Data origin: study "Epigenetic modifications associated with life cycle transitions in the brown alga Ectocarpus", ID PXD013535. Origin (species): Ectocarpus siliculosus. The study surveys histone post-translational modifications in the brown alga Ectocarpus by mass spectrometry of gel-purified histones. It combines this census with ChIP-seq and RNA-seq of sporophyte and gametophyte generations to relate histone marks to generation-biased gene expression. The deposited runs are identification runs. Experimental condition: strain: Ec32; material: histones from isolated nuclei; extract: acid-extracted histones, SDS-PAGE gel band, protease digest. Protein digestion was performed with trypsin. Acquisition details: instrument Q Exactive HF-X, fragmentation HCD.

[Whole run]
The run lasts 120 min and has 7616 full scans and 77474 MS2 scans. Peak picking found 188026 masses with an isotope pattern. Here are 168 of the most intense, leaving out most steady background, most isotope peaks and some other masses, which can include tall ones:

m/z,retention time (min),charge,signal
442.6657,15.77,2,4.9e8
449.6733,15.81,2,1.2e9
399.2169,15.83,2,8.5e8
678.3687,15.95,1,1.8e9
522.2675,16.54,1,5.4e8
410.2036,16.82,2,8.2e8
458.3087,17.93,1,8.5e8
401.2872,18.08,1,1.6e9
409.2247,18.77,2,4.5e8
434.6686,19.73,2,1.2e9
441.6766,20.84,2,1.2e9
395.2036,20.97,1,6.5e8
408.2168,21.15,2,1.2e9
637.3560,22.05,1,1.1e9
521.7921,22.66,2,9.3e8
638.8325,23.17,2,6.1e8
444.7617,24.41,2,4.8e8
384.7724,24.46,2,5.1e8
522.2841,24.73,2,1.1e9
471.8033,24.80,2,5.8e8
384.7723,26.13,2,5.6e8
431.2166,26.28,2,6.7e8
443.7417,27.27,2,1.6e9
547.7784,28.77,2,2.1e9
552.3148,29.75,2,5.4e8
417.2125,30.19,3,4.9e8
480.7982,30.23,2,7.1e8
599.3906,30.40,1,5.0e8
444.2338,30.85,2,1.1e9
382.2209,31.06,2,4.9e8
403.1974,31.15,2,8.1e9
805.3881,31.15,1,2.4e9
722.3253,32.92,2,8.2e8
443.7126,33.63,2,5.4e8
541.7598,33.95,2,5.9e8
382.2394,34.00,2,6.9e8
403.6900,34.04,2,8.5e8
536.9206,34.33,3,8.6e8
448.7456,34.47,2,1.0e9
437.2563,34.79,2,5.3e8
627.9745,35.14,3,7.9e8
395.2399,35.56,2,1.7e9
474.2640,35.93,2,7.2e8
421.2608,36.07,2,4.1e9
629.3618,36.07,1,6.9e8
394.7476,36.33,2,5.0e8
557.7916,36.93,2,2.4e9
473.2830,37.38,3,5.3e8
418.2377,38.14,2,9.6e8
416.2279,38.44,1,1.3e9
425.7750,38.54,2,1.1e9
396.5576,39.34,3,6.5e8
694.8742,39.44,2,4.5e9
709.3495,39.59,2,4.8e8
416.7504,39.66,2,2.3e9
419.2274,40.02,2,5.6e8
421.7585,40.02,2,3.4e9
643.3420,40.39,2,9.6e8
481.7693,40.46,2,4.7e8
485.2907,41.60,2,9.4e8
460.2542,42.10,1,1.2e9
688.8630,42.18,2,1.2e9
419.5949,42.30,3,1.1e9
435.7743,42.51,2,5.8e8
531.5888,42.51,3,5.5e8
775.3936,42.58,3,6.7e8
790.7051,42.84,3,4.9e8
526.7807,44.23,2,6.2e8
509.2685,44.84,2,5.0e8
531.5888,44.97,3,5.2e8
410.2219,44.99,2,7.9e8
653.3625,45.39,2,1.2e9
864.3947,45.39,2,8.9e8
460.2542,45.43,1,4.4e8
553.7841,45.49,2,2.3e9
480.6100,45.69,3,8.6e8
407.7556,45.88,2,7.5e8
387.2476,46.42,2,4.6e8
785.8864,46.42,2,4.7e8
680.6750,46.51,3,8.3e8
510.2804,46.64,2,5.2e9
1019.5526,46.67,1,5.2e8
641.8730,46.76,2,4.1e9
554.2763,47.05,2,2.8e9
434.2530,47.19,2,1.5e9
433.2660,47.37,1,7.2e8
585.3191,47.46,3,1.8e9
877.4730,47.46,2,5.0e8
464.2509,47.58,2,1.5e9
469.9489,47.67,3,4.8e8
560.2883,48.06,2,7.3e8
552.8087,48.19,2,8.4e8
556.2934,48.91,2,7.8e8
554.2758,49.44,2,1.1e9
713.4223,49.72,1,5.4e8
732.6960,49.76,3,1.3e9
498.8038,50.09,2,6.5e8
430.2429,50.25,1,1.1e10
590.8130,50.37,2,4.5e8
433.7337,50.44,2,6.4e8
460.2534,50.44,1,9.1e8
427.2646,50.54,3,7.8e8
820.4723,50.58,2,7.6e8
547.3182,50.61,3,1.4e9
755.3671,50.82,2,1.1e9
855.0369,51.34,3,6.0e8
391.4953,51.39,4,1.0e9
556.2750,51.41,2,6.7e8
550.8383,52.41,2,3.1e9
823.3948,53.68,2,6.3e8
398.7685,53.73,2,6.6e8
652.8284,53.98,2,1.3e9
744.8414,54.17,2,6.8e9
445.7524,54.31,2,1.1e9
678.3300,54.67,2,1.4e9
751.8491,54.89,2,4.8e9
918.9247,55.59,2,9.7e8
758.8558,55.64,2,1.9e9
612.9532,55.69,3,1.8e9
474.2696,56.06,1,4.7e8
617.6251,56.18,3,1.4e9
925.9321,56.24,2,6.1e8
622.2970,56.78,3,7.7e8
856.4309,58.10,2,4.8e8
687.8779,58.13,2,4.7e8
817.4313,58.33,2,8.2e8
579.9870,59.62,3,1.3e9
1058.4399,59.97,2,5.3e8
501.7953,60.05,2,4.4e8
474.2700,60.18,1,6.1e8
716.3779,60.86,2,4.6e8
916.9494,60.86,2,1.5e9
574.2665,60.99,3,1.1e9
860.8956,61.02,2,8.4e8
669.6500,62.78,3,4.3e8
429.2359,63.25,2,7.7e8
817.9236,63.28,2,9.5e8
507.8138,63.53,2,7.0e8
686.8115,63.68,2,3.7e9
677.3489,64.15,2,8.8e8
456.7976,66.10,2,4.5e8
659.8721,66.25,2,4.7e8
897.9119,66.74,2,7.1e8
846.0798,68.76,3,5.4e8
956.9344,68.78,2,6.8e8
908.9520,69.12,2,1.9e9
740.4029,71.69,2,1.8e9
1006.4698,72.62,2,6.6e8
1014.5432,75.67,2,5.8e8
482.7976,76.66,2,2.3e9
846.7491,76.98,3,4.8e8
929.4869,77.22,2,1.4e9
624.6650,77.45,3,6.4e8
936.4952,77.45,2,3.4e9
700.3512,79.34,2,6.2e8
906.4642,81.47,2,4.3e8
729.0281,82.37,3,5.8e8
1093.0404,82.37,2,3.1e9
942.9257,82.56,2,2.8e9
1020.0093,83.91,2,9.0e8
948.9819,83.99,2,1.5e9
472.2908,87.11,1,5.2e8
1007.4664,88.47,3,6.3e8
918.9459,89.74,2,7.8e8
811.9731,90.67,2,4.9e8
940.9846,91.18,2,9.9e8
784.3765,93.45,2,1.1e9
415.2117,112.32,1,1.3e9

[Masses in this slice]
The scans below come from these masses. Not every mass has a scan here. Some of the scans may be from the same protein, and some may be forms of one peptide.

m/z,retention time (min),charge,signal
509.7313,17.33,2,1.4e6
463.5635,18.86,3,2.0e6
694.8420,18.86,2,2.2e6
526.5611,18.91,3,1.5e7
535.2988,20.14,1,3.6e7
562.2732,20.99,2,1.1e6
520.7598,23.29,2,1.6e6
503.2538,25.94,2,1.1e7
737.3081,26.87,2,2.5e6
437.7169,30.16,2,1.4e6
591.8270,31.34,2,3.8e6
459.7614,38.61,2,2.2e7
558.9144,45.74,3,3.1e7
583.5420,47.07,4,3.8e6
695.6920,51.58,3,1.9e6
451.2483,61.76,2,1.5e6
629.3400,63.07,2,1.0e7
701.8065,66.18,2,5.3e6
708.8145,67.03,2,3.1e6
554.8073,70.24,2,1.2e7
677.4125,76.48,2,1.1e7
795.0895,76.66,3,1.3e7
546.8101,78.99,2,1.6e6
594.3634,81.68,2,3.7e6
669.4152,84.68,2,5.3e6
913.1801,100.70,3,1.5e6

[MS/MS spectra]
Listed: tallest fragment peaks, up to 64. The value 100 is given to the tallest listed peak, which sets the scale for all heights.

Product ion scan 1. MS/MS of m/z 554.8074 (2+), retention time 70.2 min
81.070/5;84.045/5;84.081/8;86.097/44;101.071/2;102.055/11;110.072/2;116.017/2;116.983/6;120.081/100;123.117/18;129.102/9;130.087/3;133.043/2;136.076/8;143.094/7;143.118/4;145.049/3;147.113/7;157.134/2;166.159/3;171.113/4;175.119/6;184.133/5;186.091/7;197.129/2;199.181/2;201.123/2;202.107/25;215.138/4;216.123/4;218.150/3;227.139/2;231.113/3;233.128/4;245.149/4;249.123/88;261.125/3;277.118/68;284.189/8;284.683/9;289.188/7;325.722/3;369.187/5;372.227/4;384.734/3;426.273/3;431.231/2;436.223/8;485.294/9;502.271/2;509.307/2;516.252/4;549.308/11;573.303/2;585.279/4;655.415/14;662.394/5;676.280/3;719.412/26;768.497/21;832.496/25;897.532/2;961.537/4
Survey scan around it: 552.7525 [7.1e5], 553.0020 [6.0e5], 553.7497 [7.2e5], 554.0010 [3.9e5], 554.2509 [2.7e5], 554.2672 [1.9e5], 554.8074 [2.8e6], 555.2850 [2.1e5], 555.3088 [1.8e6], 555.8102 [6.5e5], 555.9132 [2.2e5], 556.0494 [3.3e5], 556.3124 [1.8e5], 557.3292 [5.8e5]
Proposed sequence: FELGLLM(ox)AAK
How sure: secure
Alternative assignments: nothing close
From: Uncharacterized protein (Esi_0198_0026, D8LHQ3)
Identified fragments: 84.045 imm(E-H2O), 84.081 imm(K-NH3), 86.097 imm(L/I), 102.055 imm(E), 120.081 imm(F), 129.102 y(1)-H2O, 130.087 y(1)-NH3, 143.118 LG-CO internal, 147.113 y(1), 171.113 LG internal, 201.123 y(2)-NH3, 218.150 y(2), 249.123 a(2), 261.125 LM(ox) internal, 277.118 b(2), 289.188 y(3), 372.227 y(4)-CH4SO, 431.231 GLLM(ox) internal, 436.223 y(4), 549.308 y(5), 655.415 y(7)-CH4SO, 662.394 y(6), 719.412 y(7), 768.497 y(8)-CH4SO, 832.496 y(8), 961.537 y(9)

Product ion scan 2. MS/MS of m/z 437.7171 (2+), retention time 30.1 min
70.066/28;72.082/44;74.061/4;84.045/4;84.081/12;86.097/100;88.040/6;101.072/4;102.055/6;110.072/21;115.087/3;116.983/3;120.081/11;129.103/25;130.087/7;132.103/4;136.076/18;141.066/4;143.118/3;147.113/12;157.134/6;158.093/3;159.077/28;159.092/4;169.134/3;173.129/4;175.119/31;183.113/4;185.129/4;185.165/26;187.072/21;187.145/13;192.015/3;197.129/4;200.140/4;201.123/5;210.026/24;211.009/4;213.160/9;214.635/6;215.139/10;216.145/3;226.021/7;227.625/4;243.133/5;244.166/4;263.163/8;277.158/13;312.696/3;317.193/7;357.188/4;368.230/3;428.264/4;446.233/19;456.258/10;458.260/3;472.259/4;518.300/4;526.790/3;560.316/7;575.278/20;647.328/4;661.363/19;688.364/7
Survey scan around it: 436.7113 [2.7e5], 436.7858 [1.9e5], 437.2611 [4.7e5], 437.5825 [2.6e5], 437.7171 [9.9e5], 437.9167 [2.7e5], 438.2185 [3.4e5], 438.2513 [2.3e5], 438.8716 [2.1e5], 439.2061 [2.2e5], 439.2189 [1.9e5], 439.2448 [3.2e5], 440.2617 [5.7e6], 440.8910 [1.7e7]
Proposed sequence: DALEEAAR
How sure: secure
Alternative assignments: nothing close
From: Uroporphyrinogen decarboxylase (UROD3, D8LH59)
Identified fragments: 84.045 imm(E-H2O), 86.097 imm(L/I), 88.040 a(1), 102.055 imm(E), 158.093 y(1)-NH3, 159.077 a(2), 175.119 y(1), 187.072 b(2), 317.193 y(3), 446.233 y(4), 575.278 y(5), 688.364 y(6)

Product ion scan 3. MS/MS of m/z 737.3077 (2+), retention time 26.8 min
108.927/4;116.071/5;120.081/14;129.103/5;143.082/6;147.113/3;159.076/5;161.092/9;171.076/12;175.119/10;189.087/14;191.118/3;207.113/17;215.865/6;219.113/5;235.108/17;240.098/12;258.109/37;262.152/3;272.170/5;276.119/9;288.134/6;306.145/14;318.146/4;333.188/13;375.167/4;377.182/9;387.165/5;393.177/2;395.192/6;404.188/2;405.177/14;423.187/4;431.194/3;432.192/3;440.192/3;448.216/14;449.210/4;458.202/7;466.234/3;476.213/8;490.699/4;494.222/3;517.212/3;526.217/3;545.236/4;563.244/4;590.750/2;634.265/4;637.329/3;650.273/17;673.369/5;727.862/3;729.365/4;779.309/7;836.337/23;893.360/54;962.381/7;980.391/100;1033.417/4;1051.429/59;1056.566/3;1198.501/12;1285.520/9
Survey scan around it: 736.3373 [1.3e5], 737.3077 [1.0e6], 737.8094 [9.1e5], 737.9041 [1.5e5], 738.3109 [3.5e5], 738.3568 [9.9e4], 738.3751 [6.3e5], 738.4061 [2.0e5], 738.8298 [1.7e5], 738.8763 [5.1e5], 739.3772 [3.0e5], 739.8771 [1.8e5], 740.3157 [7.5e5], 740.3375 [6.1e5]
Proposed sequence: STSFASGGESDDASR
How sure: secure
Alternative assignments: nothing close
From: Uncharacterized protein (Esi_0198_0026, D8LHQ3)
Identified fragments: 120.081 imm(F), 159.076 AS internal, 161.092 a(2), 171.076 b(2)-H2O, 175.119 y(1), 189.087 b(2), 191.118 FA-CO internal, 207.113 SF-CO internal, 219.113 FA internal, 235.108 SF internal, 258.109 b(3)-H2O, 262.152 y(2), 276.119 b(3), 288.134 SFA-H2O internal, 306.145 SFA internal, 333.188 y(3), 393.177 SFAS internal, 395.192 a(4), 405.177 b(4)-H2O, 423.187 b(4), 448.216 y(4), 476.213 b(5)-H2O, 490.699 y(10)(2+), 494.222 b(5), 517.212 y(11)-H2O(2+), 526.217 y(11)(2+), 545.236 y(5)-H2O, 563.244 y(5), 590.750 y(12)-H2O(2+), 634.265 y(13)-H2O(2+), 650.273 y(6), 779.309 y(7), 836.337 y(8), 893.360 y(9), 962.381 y(10)-H2O, 980.391 y(10), 1033.417 y(11)-H2O, 1051.429 y(11), 1198.501 y(12), 1285.520 y(13)

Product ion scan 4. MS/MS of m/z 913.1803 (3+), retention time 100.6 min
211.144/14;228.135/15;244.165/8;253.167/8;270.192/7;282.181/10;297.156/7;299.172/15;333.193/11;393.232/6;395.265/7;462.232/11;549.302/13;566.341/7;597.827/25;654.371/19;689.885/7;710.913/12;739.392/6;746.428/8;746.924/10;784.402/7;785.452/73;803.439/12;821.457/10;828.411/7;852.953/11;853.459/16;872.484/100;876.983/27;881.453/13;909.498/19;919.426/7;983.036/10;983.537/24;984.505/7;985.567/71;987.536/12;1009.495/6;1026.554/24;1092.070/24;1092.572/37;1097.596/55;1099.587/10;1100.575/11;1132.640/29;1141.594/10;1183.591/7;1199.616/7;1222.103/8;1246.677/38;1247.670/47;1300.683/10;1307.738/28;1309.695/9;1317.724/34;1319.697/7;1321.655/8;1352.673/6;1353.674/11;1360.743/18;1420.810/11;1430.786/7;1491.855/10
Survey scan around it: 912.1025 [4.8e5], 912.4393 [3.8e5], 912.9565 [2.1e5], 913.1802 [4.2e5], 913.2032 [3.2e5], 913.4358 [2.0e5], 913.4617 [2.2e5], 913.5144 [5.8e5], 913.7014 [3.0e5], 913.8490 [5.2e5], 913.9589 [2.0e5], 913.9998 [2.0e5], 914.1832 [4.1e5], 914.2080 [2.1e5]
Proposed sequence: IRPAQLTTTDPLLANFLSPLLEGTR
How sure: secure
Alternative assignments: nothing close
From: MYND-type domain-containing protein (Esi_0611_0005, D7G522)
Identified fragments: 211.144 PL internal, 253.167 b(2)-NH3, 270.192 b(2), 297.156 PAQ internal, 299.172 LAN internal, 333.193 y(3), 393.232 y(7)(2+), 395.265 PLLA internal, 462.232 y(4), 549.302 b(10)(2+), 566.341 b(5), 597.827 b(11)(2+), 654.371 b(12)(2+), 710.913 b(13)(2+), 746.428 b(14)(2+), 746.924 b(14)(2+)+i, 785.452 y(7), 872.484 y(8), 876.983 b(16)(2+), 985.567 y(9), 1097.596 b(10), 1132.640 y(10), 1246.677 y(11), 1247.670 y(11)+i, 1300.683 y(12)-NH3, 1307.738 b(12), 1317.724 y(12), 1420.810 b(13), 1430.786 y(13), 1491.855 b(14)

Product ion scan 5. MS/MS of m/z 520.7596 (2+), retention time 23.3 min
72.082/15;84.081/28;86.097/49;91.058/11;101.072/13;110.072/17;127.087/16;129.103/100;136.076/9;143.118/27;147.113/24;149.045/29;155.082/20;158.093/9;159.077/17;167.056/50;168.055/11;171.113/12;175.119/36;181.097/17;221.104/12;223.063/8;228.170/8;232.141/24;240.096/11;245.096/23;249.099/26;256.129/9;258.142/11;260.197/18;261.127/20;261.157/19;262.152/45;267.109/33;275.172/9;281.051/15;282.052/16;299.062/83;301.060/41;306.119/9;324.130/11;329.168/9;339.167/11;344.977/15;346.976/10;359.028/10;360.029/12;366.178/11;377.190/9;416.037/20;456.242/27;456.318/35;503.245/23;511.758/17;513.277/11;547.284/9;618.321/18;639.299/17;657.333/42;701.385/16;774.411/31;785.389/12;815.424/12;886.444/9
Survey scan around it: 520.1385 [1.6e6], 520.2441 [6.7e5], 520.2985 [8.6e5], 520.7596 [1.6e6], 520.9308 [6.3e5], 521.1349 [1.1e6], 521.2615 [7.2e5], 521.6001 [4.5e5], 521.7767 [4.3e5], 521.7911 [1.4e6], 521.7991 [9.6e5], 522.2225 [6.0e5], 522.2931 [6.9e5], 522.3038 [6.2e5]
Proposed sequence: EHGVAGIDSR
How sure: secure
Alternative assignments: nothing close
From: MYND-type domain-containing protein (Esi_0611_0005, D7G522)
Identified fragments: 72.082 imm(V), 86.097 imm(L/I), 110.072 imm(H), 158.093 y(1)-NH3, 175.119 y(1), 249.099 b(2)-H2O, 262.152 y(2), 267.109 b(2), 306.119 b(3)-H2O, 324.130 b(3), 456.242 y(9)(2+), 511.758 precursor-H2O(2+), 547.284 y(5), 618.321 y(6), 774.411 y(8)

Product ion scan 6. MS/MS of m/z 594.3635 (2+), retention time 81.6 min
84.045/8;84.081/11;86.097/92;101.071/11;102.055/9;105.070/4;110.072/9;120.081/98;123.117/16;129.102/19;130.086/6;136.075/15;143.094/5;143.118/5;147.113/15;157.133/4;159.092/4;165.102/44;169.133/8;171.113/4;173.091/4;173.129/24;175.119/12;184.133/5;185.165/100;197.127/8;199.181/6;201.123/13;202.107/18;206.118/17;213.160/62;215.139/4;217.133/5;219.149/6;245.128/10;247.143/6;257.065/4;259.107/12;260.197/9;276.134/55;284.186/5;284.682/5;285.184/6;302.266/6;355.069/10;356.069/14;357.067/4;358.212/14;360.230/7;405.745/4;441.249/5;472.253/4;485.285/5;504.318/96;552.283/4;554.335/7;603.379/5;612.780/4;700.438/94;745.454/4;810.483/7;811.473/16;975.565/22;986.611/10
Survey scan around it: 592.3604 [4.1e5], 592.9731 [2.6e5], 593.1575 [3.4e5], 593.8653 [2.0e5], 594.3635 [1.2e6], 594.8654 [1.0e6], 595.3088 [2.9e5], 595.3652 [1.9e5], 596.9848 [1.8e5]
Proposed sequence: LVFQPVPFLK
How sure: secure
Alternative assignments: nothing close
From: MYND-type domain-containing protein (Esi_0611_0005, D7G522)
Identified fragments: 84.045 imm(Q-NH3), 84.081 imm(K-NH3), 86.097 imm(L/I), 101.071 imm(Q), 120.081 imm(F), 129.102 y(1)-H2O, 130.086 y(1)-NH3, 147.113 y(1), 169.133 PV-CO internal, 185.165 a(2), 197.127 PV internal, 213.160 b(2), 217.133 PF-CO internal, 219.149 VF-CO internal, 245.128 PF internal, 247.143 VF internal, 260.197 y(2), 276.134 FQ internal, 358.212 PFL internal, 360.230 b(3), 441.249 PVPF internal, 472.253 VFQP internal, 504.318 y(4), 554.335 PVPFL internal, 700.438 y(6), 811.473 y(7)-NH3, 975.565 y(8)

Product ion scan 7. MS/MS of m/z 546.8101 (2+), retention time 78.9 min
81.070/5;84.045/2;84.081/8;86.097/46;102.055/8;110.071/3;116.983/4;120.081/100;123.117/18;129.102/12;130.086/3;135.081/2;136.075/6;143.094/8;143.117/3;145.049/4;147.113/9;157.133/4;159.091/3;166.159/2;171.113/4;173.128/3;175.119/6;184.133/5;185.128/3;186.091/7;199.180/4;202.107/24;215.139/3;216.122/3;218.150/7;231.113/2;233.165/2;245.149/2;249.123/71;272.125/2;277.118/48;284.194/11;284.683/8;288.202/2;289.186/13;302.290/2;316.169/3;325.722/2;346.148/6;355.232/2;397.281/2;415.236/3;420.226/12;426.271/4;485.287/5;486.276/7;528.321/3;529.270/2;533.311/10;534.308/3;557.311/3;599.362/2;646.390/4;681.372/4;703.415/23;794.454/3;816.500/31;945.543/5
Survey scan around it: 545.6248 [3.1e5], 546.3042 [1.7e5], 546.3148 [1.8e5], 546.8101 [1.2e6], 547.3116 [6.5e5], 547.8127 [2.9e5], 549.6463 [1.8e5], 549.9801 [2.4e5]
Against scan 1, the neutral mass is about 15.99 Da lighter. Shared peaks include that scan's b(2), y(1), y(2) and y(3). Shifted by that mass: scan 1's y(4) to 420.226, y(5) to 533.311, y(6) to 646.390, y(7) to 703.415, y(8) to 816.500.
Proposed sequence: FELGLLMAAK
How sure: secure
Alternative assignments: nothing close
From: Uncharacterized protein (Esi_0198_0026, D8LHQ3)
Identified fragments: 84.045 imm(E-H2O), 84.081 imm(K-NH3), 86.097 imm(L/I), 102.055 imm(E), 120.081 imm(F), 129.102 y(1)-H2O, 130.086 y(1)-NH3, 143.117 LG-CO internal, 147.113 y(1), 171.113 LG internal, 218.150 y(2), 249.123 a(2), 277.118 b(2), 289.186 y(3), 316.169 LMA internal, 397.281 LGLL internal, 415.236 GLLM internal, 420.226 y(4), 533.311 y(5), 646.390 y(6), 703.415 y(7), 816.500 y(8), 945.543 y(9)

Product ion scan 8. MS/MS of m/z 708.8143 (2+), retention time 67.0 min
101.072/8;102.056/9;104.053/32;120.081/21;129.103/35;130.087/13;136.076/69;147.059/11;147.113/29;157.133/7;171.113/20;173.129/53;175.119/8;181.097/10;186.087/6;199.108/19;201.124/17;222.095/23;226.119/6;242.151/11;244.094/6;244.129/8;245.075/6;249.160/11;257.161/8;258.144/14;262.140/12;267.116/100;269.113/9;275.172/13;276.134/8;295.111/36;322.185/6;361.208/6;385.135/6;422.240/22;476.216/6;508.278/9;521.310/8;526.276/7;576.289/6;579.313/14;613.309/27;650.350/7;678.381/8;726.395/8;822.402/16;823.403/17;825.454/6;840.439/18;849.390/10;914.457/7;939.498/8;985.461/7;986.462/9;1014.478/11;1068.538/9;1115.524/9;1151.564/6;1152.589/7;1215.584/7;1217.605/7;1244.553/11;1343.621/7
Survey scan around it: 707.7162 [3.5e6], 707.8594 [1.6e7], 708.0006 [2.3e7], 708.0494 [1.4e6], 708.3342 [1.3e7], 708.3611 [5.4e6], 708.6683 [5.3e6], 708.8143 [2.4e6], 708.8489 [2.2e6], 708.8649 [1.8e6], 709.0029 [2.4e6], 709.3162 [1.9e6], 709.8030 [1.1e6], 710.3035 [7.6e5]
Proposed sequence: EDGTC(pam)NLSGFFR
How sure: probable
Alternative assignments: nothing close
From: Uncharacterized protein (Esi_0198_0026, D8LHQ3)
Identified fragments: 102.056 a(1), 120.081 imm(F), 175.119 y(1), 245.075 b(2), 322.185 y(2), 385.135 b(4)-H2O, 526.276 y(4), 613.309 y(5), 726.395 y(6), 823.403 y(7)-NH3, 840.439 y(7), 1014.478 y(8), 1115.524 y(9)

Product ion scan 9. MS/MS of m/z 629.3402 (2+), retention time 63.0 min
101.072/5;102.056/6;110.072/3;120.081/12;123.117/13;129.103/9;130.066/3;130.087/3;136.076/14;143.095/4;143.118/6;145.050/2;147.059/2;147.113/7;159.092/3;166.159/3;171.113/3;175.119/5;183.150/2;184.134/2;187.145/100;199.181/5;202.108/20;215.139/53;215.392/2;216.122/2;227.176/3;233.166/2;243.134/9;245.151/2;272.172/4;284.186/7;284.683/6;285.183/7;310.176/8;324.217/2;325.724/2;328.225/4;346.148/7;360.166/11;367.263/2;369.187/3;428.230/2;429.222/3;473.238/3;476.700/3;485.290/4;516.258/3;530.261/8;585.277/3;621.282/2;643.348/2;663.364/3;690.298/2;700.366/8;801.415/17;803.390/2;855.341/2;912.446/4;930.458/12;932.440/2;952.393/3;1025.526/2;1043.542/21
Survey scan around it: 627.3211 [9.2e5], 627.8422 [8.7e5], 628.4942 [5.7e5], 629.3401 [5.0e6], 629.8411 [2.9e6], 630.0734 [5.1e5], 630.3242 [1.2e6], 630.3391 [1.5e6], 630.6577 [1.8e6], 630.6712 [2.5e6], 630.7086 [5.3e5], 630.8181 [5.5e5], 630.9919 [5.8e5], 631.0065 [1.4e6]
Proposed sequence: TLLETGLGYYK
How sure: secure
Alternative assignments: nothing close
From: Uncharacterized protein (Esi_0198_0026, D8LHQ3)
Identified fragments: 102.056 imm(E), 129.103 y(1)-H2O, 130.087 y(1)-NH3, 136.076 imm(Y), 143.118 GL-CO internal, 147.113 y(1), 171.113 GL internal, 187.145 a(2), 199.181 LL-CO internal, 215.139 b(2), 227.176 LL internal, 243.134 LE internal, 310.176 y(2), 328.225 b(3), 473.238 y(3), 530.261 y(4), 643.348 y(5), 700.366 y(6), 801.415 y(7), 912.446 y(8)-H2O, 930.458 y(8), 1025.526 y(9)-H2O, 1043.542 y(9)

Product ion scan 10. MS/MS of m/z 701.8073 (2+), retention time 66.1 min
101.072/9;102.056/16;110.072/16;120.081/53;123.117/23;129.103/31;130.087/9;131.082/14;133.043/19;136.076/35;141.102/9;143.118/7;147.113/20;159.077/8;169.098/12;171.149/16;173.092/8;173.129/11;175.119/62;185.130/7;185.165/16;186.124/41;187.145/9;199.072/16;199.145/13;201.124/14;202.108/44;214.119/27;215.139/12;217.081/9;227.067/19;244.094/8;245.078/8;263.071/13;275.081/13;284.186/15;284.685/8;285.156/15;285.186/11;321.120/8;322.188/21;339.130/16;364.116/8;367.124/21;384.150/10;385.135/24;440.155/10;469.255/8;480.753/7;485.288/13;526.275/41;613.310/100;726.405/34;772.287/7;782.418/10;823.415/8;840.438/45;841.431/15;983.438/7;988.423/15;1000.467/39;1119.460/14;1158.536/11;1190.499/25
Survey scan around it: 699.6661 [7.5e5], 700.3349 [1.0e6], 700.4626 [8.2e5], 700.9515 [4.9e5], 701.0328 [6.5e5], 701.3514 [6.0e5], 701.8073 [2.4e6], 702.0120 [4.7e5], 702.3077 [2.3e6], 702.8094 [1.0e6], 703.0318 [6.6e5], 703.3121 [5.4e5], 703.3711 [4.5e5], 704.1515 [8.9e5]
Compared with scan 8, this peptide measures about 14.01 Da lighter. The peaks in common include scan 8's b(2), y(1), y(2), y(4), y(5) and y(7). Moved by the same mass: scan 8's y(8) to 1000.467.
Proposed sequence: EDGTC(cam)NLSGFFR
How sure: secure
Alternative assignments: nothing close
From: Uncharacterized protein (Esi_0198_0026, D8LHQ3)
Identified fragments: 102.056 a(1), 120.081 imm(F), 131.082 GT-CO internal, 133.043 imm(C(cam)), 159.077 GT internal, 173.129 LS-CO internal, 175.119 y(1), 201.124 LS internal, 217.081 a(2), 227.067 b(2)-H2O, 245.078 b(2), 275.081 C(cam)N internal, 322.188 y(2), 385.135 b(4)-H2O, 469.255 y(3), 526.275 y(4), 613.310 y(5), 772.287 b(7)-H2O, 823.415 y(7)-NH3, 840.438 y(7), 983.438 y(8)-NH3, 1000.467 y(8), 1158.536 y(10)

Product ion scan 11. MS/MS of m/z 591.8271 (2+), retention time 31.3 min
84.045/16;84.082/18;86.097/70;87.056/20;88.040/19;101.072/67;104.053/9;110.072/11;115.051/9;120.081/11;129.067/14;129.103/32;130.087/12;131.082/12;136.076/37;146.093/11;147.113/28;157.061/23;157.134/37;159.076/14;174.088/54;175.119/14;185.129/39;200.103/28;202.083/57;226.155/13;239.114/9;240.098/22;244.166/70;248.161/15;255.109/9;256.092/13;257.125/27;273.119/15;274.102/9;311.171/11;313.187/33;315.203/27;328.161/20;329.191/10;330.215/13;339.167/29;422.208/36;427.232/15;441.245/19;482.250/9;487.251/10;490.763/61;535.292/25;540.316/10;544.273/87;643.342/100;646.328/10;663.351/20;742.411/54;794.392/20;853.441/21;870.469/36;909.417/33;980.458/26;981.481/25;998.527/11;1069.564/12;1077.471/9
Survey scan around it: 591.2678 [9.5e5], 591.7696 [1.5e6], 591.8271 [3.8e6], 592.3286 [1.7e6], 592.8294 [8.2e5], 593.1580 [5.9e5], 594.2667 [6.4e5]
Proposed sequence: IAQQVVGGDAPK
How sure: secure
Alternative assignments: nothing close
From: Uncharacterized protein (Esi_0198_0026, D8LHQ3)
Identified fragments: 84.045 imm(Q-NH3), 84.082 imm(K-NH3), 86.097 imm(L/I), 87.056 GG-CO internal, 88.040 imm(D), 101.072 imm(Q), 115.051 GG internal, 129.103 y(1)-H2O, 130.087 y(1)-NH3, 147.113 y(1), 157.134 a(2), 185.129 b(2), 200.103 AQ internal, 226.155 y(2)-H2O, 244.166 y(2), 257.125 QQ internal, 313.187 b(3), 315.203 y(3), 328.161 AQQ internal, 427.232 AQQV internal, 441.245 b(4), 487.251 y(5), 490.763 y(10)-H2O(2+), 540.316 b(5), 544.273 y(6), 643.342 y(7), 742.411 y(8), 853.441 y(9)-NH3, 870.469 y(9), 998.527 y(10), 1069.564 y(11)

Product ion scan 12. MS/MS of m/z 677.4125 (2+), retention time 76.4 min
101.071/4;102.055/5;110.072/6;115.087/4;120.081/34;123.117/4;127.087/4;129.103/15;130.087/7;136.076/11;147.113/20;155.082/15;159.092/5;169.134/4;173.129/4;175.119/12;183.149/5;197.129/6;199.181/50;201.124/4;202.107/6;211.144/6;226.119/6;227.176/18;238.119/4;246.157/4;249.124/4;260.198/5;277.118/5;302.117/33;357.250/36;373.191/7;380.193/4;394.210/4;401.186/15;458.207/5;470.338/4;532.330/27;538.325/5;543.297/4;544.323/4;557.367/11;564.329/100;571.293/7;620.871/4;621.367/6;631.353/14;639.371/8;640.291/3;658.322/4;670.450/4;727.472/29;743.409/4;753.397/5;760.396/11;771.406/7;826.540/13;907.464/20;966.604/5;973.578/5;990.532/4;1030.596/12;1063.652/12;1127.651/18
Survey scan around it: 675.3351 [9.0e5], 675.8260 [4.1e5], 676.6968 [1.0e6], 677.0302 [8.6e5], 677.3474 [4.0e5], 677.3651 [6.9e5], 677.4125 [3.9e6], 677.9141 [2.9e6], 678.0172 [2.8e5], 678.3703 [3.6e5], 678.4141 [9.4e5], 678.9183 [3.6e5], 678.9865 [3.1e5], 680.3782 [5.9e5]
Proposed sequence: ILPGM(ox)VGISLPLK
How sure: secure
Alternative assignments: nothing close
From: Uncharacterized protein (Esi_0198_0026, D8LHQ3)
Identified fragments: 127.087 PG-CO internal, 129.103 y(1)-H2O, 130.087 y(1)-NH3, 147.113 y(1), 155.082 PG internal, 173.129 IS-CO internal, 183.149 LP-CO internal, 199.181 a(2), 201.124 IS internal, 211.144 LP internal, 227.176 b(2), 260.198 y(2), 302.117 PGM(ox) internal, 357.250 y(3), 401.186 PGM(ox)V internal, 458.207 PGM(ox)VG internal, 470.338 y(4), 532.330 y(11)-CH4SO(2+), 557.367 y(5), 564.329 y(11)(2+), 571.293 PGM(ox)VGI internal, 620.871 y(12)(2+), 621.367 y(12)(2+)+i, 670.450 y(6), 727.472 y(7), 826.540 y(8), 966.604 y(10)-CH4SO, 973.578 y(9), 1030.596 y(10), 1063.652 y(11)-CH4SO, 1127.651 y(11)
Likely co-fragmented peptide: VPVLETPQGSIFESNAIAR (3+), giving 175.119 y(1), 197.129 b(2), 246.157 y(2), 538.325 b(5), 544.323 y(5), 631.353 y(6), 639.371 b(6), 760.396 y(7), 907.464 y(8)

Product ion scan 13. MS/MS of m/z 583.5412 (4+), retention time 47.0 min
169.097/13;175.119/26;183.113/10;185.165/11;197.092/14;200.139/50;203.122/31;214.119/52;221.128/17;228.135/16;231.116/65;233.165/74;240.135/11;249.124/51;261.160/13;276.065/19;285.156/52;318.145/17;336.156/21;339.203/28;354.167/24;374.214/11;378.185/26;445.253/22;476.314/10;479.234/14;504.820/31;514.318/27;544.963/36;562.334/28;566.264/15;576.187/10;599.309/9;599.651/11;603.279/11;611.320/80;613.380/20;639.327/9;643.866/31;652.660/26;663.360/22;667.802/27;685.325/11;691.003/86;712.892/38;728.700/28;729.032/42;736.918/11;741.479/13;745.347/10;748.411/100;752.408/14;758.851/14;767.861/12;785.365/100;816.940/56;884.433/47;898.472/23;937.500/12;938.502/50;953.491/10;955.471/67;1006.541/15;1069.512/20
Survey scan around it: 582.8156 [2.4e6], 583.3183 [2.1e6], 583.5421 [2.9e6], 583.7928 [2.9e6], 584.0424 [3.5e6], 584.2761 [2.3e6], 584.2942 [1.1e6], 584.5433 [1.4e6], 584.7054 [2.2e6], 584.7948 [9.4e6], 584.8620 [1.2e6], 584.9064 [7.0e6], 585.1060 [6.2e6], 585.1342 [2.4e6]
Proposed sequence: FLDC(cam)YHAVYRPVVEHAAQR
How sure: secure
Alternative assignments: nothing close
From: Uncharacterized protein (Esi_0198_0026, D8LHQ3)
Identified fragments: 175.119 y(1), 233.165 a(2), 261.160 b(2), 374.214 y(3), 445.253 y(4), 544.963 y(14)(3+), 576.187 DC(cam)YH internal, 652.660 y(16)(3+), 663.360 y(11)(2+), 691.003 y(17)(3+), 712.892 y(12)(2+), 728.700 y(18)(3+), 729.032 y(18)(3+)+i, 748.411 y(13)(2+), 816.940 y(14)(2+), 898.472 y(15)(2+), 1006.541 y(9)

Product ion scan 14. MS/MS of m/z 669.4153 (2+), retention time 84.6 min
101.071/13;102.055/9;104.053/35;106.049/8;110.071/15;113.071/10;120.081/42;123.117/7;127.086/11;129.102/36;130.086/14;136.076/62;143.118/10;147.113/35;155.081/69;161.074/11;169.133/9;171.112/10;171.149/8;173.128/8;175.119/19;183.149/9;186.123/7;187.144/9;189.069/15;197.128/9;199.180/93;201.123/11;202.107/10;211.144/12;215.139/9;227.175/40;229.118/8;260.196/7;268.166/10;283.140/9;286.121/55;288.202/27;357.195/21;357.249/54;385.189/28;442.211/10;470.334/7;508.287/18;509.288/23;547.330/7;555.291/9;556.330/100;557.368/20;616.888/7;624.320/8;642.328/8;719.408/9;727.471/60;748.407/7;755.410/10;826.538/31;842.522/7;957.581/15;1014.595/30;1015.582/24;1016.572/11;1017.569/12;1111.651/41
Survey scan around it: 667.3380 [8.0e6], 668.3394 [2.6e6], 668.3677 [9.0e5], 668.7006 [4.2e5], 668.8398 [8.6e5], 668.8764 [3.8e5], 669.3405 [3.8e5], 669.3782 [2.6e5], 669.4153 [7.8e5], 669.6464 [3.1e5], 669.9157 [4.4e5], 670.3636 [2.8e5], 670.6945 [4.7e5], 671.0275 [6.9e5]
Compared with scan 12, the neutral mass is about 15.99 Da lighter. The peaks in common include scan 12's b(2), y(1), y(2), y(3), y(4), y(5), y(7) and y(8). Shifted by that mass, divided by the ion's charge: that scan's y(9) to 957.581, y(10) to 1014.595, y(11) to 1111.651, y(11)(2+) to 556.330.
Proposed sequence: ILPGMVGISLPLK
How sure: secure
Alternative assignments: nothing close
From: Uncharacterized protein (Esi_0198_0026, D8LHQ3)
Identified fragments: 104.053 imm(M), 127.086 PG-CO internal, 129.102 y(1)-H2O, 130.086 y(1)-NH3, 143.118 GI-CO internal, 147.113 y(1), 155.081 PG internal, 161.074 GM-CO internal, 171.112 GI internal, 173.128 IS-CO internal, 183.149 LP-CO internal, 189.069 GM internal, 199.180 a(2), 201.123 IS internal, 211.144 LP internal, 227.175 b(2), 260.196 y(2), 268.166 LPG internal, 286.121 PGM internal, 357.249 y(3), 385.189 PGMV internal, 442.211 PGMVG internal, 470.334 y(4), 547.330 y(11)-H2O(2+), 555.291 PGMVGI internal, 556.330 y(11)(2+), 557.368 y(5), 727.471 y(7), 826.538 y(8), 957.581 y(9), 1014.595 y(10), 1111.651 y(11)

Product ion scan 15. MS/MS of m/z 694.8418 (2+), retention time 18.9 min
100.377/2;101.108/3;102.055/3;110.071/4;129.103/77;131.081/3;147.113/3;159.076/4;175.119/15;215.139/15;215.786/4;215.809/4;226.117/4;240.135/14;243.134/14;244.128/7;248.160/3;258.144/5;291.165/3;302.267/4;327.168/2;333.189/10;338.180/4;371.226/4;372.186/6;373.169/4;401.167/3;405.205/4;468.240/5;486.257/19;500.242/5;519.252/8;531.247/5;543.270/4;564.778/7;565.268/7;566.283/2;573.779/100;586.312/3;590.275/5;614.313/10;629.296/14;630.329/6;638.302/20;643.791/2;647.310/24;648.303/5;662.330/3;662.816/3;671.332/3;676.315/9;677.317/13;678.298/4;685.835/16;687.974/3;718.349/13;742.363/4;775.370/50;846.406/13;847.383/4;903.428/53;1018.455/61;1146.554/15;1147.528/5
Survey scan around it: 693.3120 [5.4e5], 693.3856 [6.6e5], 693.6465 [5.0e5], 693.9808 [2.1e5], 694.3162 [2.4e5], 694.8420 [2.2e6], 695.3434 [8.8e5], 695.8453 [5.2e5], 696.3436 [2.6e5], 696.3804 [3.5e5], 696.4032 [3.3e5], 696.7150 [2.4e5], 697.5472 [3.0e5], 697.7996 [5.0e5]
Proposed sequence: LEKDGAGAGAGEGTR
How sure: secure
Alternative assignments: nothing close
From: Uncharacterized protein (Esi_0198_0026, D8LHQ3)
Identified fragments: 101.108 imm(K), 102.055 imm(E), 131.081 GT-CO internal, 159.076 GT internal, 175.119 y(1), 215.139 a(2), 240.135 EK-H2O internal, 243.134 b(2), 244.128 KD internal, 258.144 EK internal, 327.168 b(7)-H2O(2+), 333.189 y(3), 371.226 b(3), 372.186 KDGA internal, 373.169 EKD internal, 486.257 b(4), 519.252 y(5), 564.778 y(13)-H2O(2+), 565.268 y(13)-NH3(2+), 573.779 y(13)(2+), 614.313 b(6), 629.296 y(7)-H2O, 638.302 y(14)(2+), 647.310 y(7), 671.332 b(7), 685.835 precursor-H2O(2+), 718.349 y(8), 775.370 y(9), 846.406 y(10), 903.428 y(11), 1018.455 y(12), 1146.554 y(13)

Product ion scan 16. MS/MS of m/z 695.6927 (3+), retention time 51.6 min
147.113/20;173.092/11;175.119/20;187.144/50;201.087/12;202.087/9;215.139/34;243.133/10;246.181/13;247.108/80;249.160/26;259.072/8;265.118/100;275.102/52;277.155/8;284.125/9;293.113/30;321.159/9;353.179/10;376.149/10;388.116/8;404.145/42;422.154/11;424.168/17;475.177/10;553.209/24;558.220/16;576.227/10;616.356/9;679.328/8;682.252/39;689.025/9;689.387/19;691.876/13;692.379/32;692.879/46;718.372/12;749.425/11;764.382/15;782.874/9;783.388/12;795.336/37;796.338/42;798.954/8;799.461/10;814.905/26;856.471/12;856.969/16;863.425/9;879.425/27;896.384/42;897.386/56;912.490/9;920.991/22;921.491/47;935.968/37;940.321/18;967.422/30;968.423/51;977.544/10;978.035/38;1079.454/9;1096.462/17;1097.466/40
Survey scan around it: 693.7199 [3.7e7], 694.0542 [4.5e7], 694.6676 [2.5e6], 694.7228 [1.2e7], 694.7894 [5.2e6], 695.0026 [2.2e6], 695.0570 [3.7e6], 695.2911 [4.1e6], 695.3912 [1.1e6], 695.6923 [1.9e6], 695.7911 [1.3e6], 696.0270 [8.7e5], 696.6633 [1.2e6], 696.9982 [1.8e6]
Proposed sequence: TLLETGLGYYKDDSPTRR
How sure: probable
Alternative assignments: nothing close
From: Uncharacterized protein (Esi_0198_0026, D8LHQ3)
Identified fragments: 175.119 y(1), 187.144 a(2), 215.139 b(2), 616.356 y(5), 679.328 y(11)(2+), 764.382 y(13)(2+), 814.905 y(14)(2+), 879.425 y(15)(2+), 935.968 y(16)(2+)

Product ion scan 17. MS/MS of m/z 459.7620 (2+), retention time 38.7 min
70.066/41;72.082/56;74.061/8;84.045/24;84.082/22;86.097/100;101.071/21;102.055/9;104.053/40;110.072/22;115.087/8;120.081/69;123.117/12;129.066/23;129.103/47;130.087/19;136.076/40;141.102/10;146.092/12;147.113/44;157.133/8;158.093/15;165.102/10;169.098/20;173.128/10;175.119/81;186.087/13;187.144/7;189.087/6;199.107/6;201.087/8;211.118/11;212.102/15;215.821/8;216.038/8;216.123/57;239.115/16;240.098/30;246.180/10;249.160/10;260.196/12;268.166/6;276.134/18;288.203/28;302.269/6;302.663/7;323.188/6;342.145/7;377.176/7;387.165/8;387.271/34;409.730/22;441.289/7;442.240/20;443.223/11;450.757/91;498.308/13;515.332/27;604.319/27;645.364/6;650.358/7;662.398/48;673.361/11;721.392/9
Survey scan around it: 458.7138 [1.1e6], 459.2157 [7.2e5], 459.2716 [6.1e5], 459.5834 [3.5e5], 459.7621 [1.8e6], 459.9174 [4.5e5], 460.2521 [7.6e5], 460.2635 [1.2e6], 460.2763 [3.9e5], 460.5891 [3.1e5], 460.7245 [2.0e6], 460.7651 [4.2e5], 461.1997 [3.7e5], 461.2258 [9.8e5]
Proposed sequence: QQFQVIR
How sure: secure
Alternative assignments: nothing close
From: Uncharacterized protein (Esi_0198_0026, D8LHQ3)
Identified fragments: 72.082 imm(V), 84.045 imm(Q-NH3), 86.097 imm(L/I), 101.071 a(1), 120.081 imm(F), 158.093 y(1)-NH3, 175.119 y(1), 239.115 b(2)-H2O, 240.098 b(2)-NH3, 276.134 QF internal, 288.203 y(2), 323.188 y(5)-NH3(2+), 387.165 b(3)-NH3, 387.271 y(3), 450.757 precursor-H2O(2+), 498.308 y(4)-NH3, 515.332 y(4), 662.398 y(5)

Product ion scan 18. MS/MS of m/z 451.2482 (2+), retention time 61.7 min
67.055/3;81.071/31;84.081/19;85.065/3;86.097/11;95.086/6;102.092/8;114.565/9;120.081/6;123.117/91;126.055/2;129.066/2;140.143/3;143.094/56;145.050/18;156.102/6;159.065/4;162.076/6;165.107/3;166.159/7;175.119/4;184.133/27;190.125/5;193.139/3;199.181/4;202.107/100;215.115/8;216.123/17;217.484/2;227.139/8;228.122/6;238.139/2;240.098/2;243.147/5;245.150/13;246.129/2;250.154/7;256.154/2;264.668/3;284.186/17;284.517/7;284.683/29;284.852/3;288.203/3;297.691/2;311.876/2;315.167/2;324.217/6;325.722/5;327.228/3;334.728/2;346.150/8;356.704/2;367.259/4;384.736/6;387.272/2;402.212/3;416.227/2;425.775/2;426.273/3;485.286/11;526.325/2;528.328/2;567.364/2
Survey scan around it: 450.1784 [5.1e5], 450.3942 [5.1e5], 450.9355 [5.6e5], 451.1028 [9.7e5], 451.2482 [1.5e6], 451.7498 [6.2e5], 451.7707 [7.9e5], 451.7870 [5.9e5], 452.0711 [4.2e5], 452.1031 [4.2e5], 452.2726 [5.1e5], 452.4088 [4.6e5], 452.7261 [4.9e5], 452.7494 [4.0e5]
Compared with scan 17, this peptide measures about 17.03 Da lighter. Shared peaks include that scan's y(1), y(2) and y(3).
Proposed sequence: (pyro)-QQFQVIR
How sure: probable
Alternative assignments: nothing close
From: Uncharacterized protein (Esi_0198_0026, D8LHQ3)
Identified fragments: 86.097 imm(L/I), 120.081 imm(F), 175.119 y(1), 240.098 b(2), 288.203 y(2), 387.272 y(3)

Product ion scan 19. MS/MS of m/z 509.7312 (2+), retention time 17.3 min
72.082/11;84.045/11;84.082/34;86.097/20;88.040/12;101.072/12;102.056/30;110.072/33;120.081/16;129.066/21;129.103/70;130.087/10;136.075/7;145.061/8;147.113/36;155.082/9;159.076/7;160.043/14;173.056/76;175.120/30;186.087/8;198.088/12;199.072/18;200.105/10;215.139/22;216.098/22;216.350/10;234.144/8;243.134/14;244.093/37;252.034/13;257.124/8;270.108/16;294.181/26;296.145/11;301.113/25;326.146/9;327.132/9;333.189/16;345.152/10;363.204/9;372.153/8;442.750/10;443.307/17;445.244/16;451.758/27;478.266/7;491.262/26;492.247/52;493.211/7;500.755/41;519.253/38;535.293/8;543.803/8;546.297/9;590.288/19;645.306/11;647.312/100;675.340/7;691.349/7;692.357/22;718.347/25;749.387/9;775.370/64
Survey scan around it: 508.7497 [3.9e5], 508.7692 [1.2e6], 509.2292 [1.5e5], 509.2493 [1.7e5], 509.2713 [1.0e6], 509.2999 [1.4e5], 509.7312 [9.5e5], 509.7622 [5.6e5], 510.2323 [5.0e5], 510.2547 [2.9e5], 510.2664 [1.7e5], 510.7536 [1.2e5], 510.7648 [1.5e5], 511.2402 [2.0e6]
Compared with scan 15, this peptide measures about 370.22 Da lighter. Recurring here: scan 15's y(1), y(3), y(5), y(7), y(8) and y(9). Shifted by that mass: that scan's b(6) to 244.093 (b(3) here), b(7) to 301.113 (b(4) here).
Proposed sequence: DGAGAGAGEGTR
How sure: secure
Alternative assignments: nothing close
From: Uncharacterized protein (Esi_0198_0026, D8LHQ3)
Identified fragments: 84.045 imm(E-H2O), 88.040 a(1), 102.056 imm(E), 145.061 a(2), 173.056 b(2), 175.120 y(1), 186.087 GAG internal, 200.105 AGA internal, 216.098 a(3), 244.093 b(3), 257.124 GAGA internal, 301.113 b(4), 333.189 y(3), 372.153 b(5), 519.253 y(5), 590.288 y(6), 647.312 y(7), 718.347 y(8), 775.370 y(9)

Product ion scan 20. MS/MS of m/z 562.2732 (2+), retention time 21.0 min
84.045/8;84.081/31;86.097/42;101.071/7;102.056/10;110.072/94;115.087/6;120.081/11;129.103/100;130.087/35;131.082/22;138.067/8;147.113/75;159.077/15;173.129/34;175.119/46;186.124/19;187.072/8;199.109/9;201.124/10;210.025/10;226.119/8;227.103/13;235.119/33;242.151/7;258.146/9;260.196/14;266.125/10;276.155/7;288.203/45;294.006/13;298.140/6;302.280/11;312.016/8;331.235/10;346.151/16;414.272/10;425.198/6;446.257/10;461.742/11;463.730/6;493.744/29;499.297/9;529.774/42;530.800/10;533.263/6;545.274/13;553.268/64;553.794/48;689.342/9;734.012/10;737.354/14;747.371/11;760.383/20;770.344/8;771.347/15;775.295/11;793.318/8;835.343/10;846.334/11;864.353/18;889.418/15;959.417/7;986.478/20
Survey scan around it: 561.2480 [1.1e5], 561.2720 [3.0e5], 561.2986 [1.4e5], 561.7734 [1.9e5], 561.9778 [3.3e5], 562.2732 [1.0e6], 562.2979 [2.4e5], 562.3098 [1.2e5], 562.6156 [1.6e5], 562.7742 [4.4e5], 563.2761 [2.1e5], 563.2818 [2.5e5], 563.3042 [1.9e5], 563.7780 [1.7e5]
Proposed sequence: HPEAAGDDAIK
How sure: secure
Alternative assignments: nothing close
From: MYND-type domain-containing protein (Esi_0611_0005, D7G522)
Identified fragments: 84.045 imm(E-H2O), 84.081 imm(K-NH3), 86.097 imm(L/I), 102.056 imm(E), 110.072 imm(H), 129.103 y(1)-H2O, 130.087 y(1)-NH3, 147.113 y(1), 159.077 DA-CO internal, 187.072 DA internal, 199.109 PE-CO internal, 227.103 PE internal, 235.119 b(2), 260.196 y(2), 298.140 PEA internal, 331.235 y(3), 346.151 b(3)-H2O, 446.257 y(4), 493.744 y(10)(2+), 553.268 precursor-H2O(2+), 689.342 y(7), 760.383 y(8), 775.295 b(8)-H2O, 793.318 b(8), 846.334 b(9)-H2O, 864.353 b(9), 889.418 y(9), 959.417 b(10)-H2O, 986.478 y(10)

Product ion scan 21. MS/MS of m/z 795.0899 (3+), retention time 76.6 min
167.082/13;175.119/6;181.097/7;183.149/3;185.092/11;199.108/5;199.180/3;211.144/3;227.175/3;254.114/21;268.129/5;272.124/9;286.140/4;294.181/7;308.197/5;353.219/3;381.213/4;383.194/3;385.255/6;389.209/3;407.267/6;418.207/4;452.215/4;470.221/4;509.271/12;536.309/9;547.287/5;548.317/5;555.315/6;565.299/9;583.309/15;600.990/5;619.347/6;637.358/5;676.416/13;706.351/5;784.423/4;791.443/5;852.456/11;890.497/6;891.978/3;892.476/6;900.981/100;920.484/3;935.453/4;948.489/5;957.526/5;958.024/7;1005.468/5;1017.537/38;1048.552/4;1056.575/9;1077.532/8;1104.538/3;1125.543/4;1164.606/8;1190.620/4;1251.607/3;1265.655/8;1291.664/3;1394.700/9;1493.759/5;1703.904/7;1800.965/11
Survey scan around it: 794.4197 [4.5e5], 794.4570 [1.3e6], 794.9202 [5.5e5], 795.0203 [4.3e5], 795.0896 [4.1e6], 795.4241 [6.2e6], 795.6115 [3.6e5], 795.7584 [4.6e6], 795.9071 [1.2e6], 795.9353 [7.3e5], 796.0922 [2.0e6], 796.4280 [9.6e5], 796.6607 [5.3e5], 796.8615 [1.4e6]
Proposed sequence: PSSPTLPPLVETFPEDKYPLR
How sure: secure
Alternative assignments: nothing close
From: Uncharacterized protein (Esi_0198_0026, D8LHQ3)
Identified fragments: 167.082 b(2)-H2O, 175.119 y(1), 181.097 PT-H2O internal, 183.149 LP-CO internal, 185.092 b(2), 199.108 PT internal, 211.144 LP internal, 254.114 b(3)-H2O, 268.129 SPT-H2O internal, 272.124 b(3), 286.140 SPT internal, 308.197 LPP internal, 385.255 y(3), 407.267 PPLV internal, 452.215 b(5)-H2O, 470.221 b(5), 509.271 y(8)(2+), 536.309 PPLVE internal, 548.317 y(4), 555.315 a(6), 565.299 b(6)-H2O, 583.309 b(6), 637.358 PPLVET internal, 676.416 y(5), 791.443 y(6), 852.456 y(14)(2+), 890.497 b(9), 891.978 y(15)-H2O(2+), 892.476 y(15)-NH3(2+), 900.981 y(15)(2+), 920.484 y(7), 957.526 y(16)(2+), 958.024 y(16)(2+)+i, 1017.537 y(8), 1056.575 y(18)(2+), 1164.606 y(9), 1265.655 y(10), 1394.700 y(11), 1493.759 y(12), 1703.904 y(14), 1800.965 y(15)

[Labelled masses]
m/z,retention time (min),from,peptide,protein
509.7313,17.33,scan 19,DGAGAGAGEGTR,Uncharacterized protein (D8LHQ3)
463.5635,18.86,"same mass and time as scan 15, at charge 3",LEKDGAGAGAGEGTR,Uncharacterized protein (D8LHQ3)
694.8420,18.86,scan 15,LEKDGAGAGAGEGTR,Uncharacterized protein (D8LHQ3)
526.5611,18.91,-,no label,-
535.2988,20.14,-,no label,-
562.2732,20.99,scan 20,HPEAAGDDAIK,MYND-type domain-containing protein (D7G522)
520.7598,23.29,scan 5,EHGVAGIDSR,MYND-type domain-containing protein (D7G522)
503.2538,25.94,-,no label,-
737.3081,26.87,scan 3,STSFASGGESDDASR,Uncharacterized protein (D8LHQ3)
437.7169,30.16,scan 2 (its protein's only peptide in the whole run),DALEEAAR,UROD3 (rests on one peptide)
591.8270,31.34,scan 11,IAQQVVGGDAPK,Uncharacterized protein (D8LHQ3)
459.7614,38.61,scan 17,QQFQVIR,Uncharacterized protein (D8LHQ3)
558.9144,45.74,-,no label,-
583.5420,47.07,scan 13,FLDC(cam)YHAVYRPVVEHAAQR,Uncharacterized protein (D8LHQ3)
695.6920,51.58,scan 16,TLLETGLGYYKDDSPTRR,Uncharacterized protein (D8LHQ3)
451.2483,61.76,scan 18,(pyro)-QQFQVIR,Uncharacterized protein (D8LHQ3)
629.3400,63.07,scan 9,TLLETGLGYYK,Uncharacterized protein (D8LHQ3)
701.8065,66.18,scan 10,EDGTC(cam)NLSGFFR,Uncharacterized protein (D8LHQ3)
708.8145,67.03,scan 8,EDGTC(pam)NLSGFFR,Uncharacterized protein (D8LHQ3)
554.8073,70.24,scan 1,FELGLLM(ox)AAK,Uncharacterized protein (D8LHQ3)
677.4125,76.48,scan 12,ILPGM(ox)VGISLPLK,Uncharacterized protein (D8LHQ3)
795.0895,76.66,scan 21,PSSPTLPPLVETFPEDKYPLR,Uncharacterized protein (D8LHQ3)
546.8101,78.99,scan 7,FELGLLMAAK,Uncharacterized protein (D8LHQ3)
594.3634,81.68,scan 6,LVFQPVPFLK,MYND-type domain-containing protein (D7G522)
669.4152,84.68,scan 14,ILPGMVGISLPLK,Uncharacterized protein (D8LHQ3)
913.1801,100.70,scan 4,IRPAQLTTTDPLLANFLSPLLEGTR,MYND-type domain-containing protein (D7G522)

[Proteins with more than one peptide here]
- Scans 1, 3, 7, 8, 9, 10, 11, 12, 13, 14, 15, 16, 17, 18, 19 and 21: 12 peptides of Uncharacterized protein (Esi_0198_0026, D8LHQ3). These scans cover residues 2-22, 99-111, 118-129, 135-144, 150-193, 254-283 and 297-308 of its 331 residues.
- Scans 4, 5, 6 and 20: 4 peptides of MYND-type domain-containing protein (Esi_0611_0005, D7G522). These scans cover residues 40-50, 71-80, 84-93 and 242-266 of its 462 residues.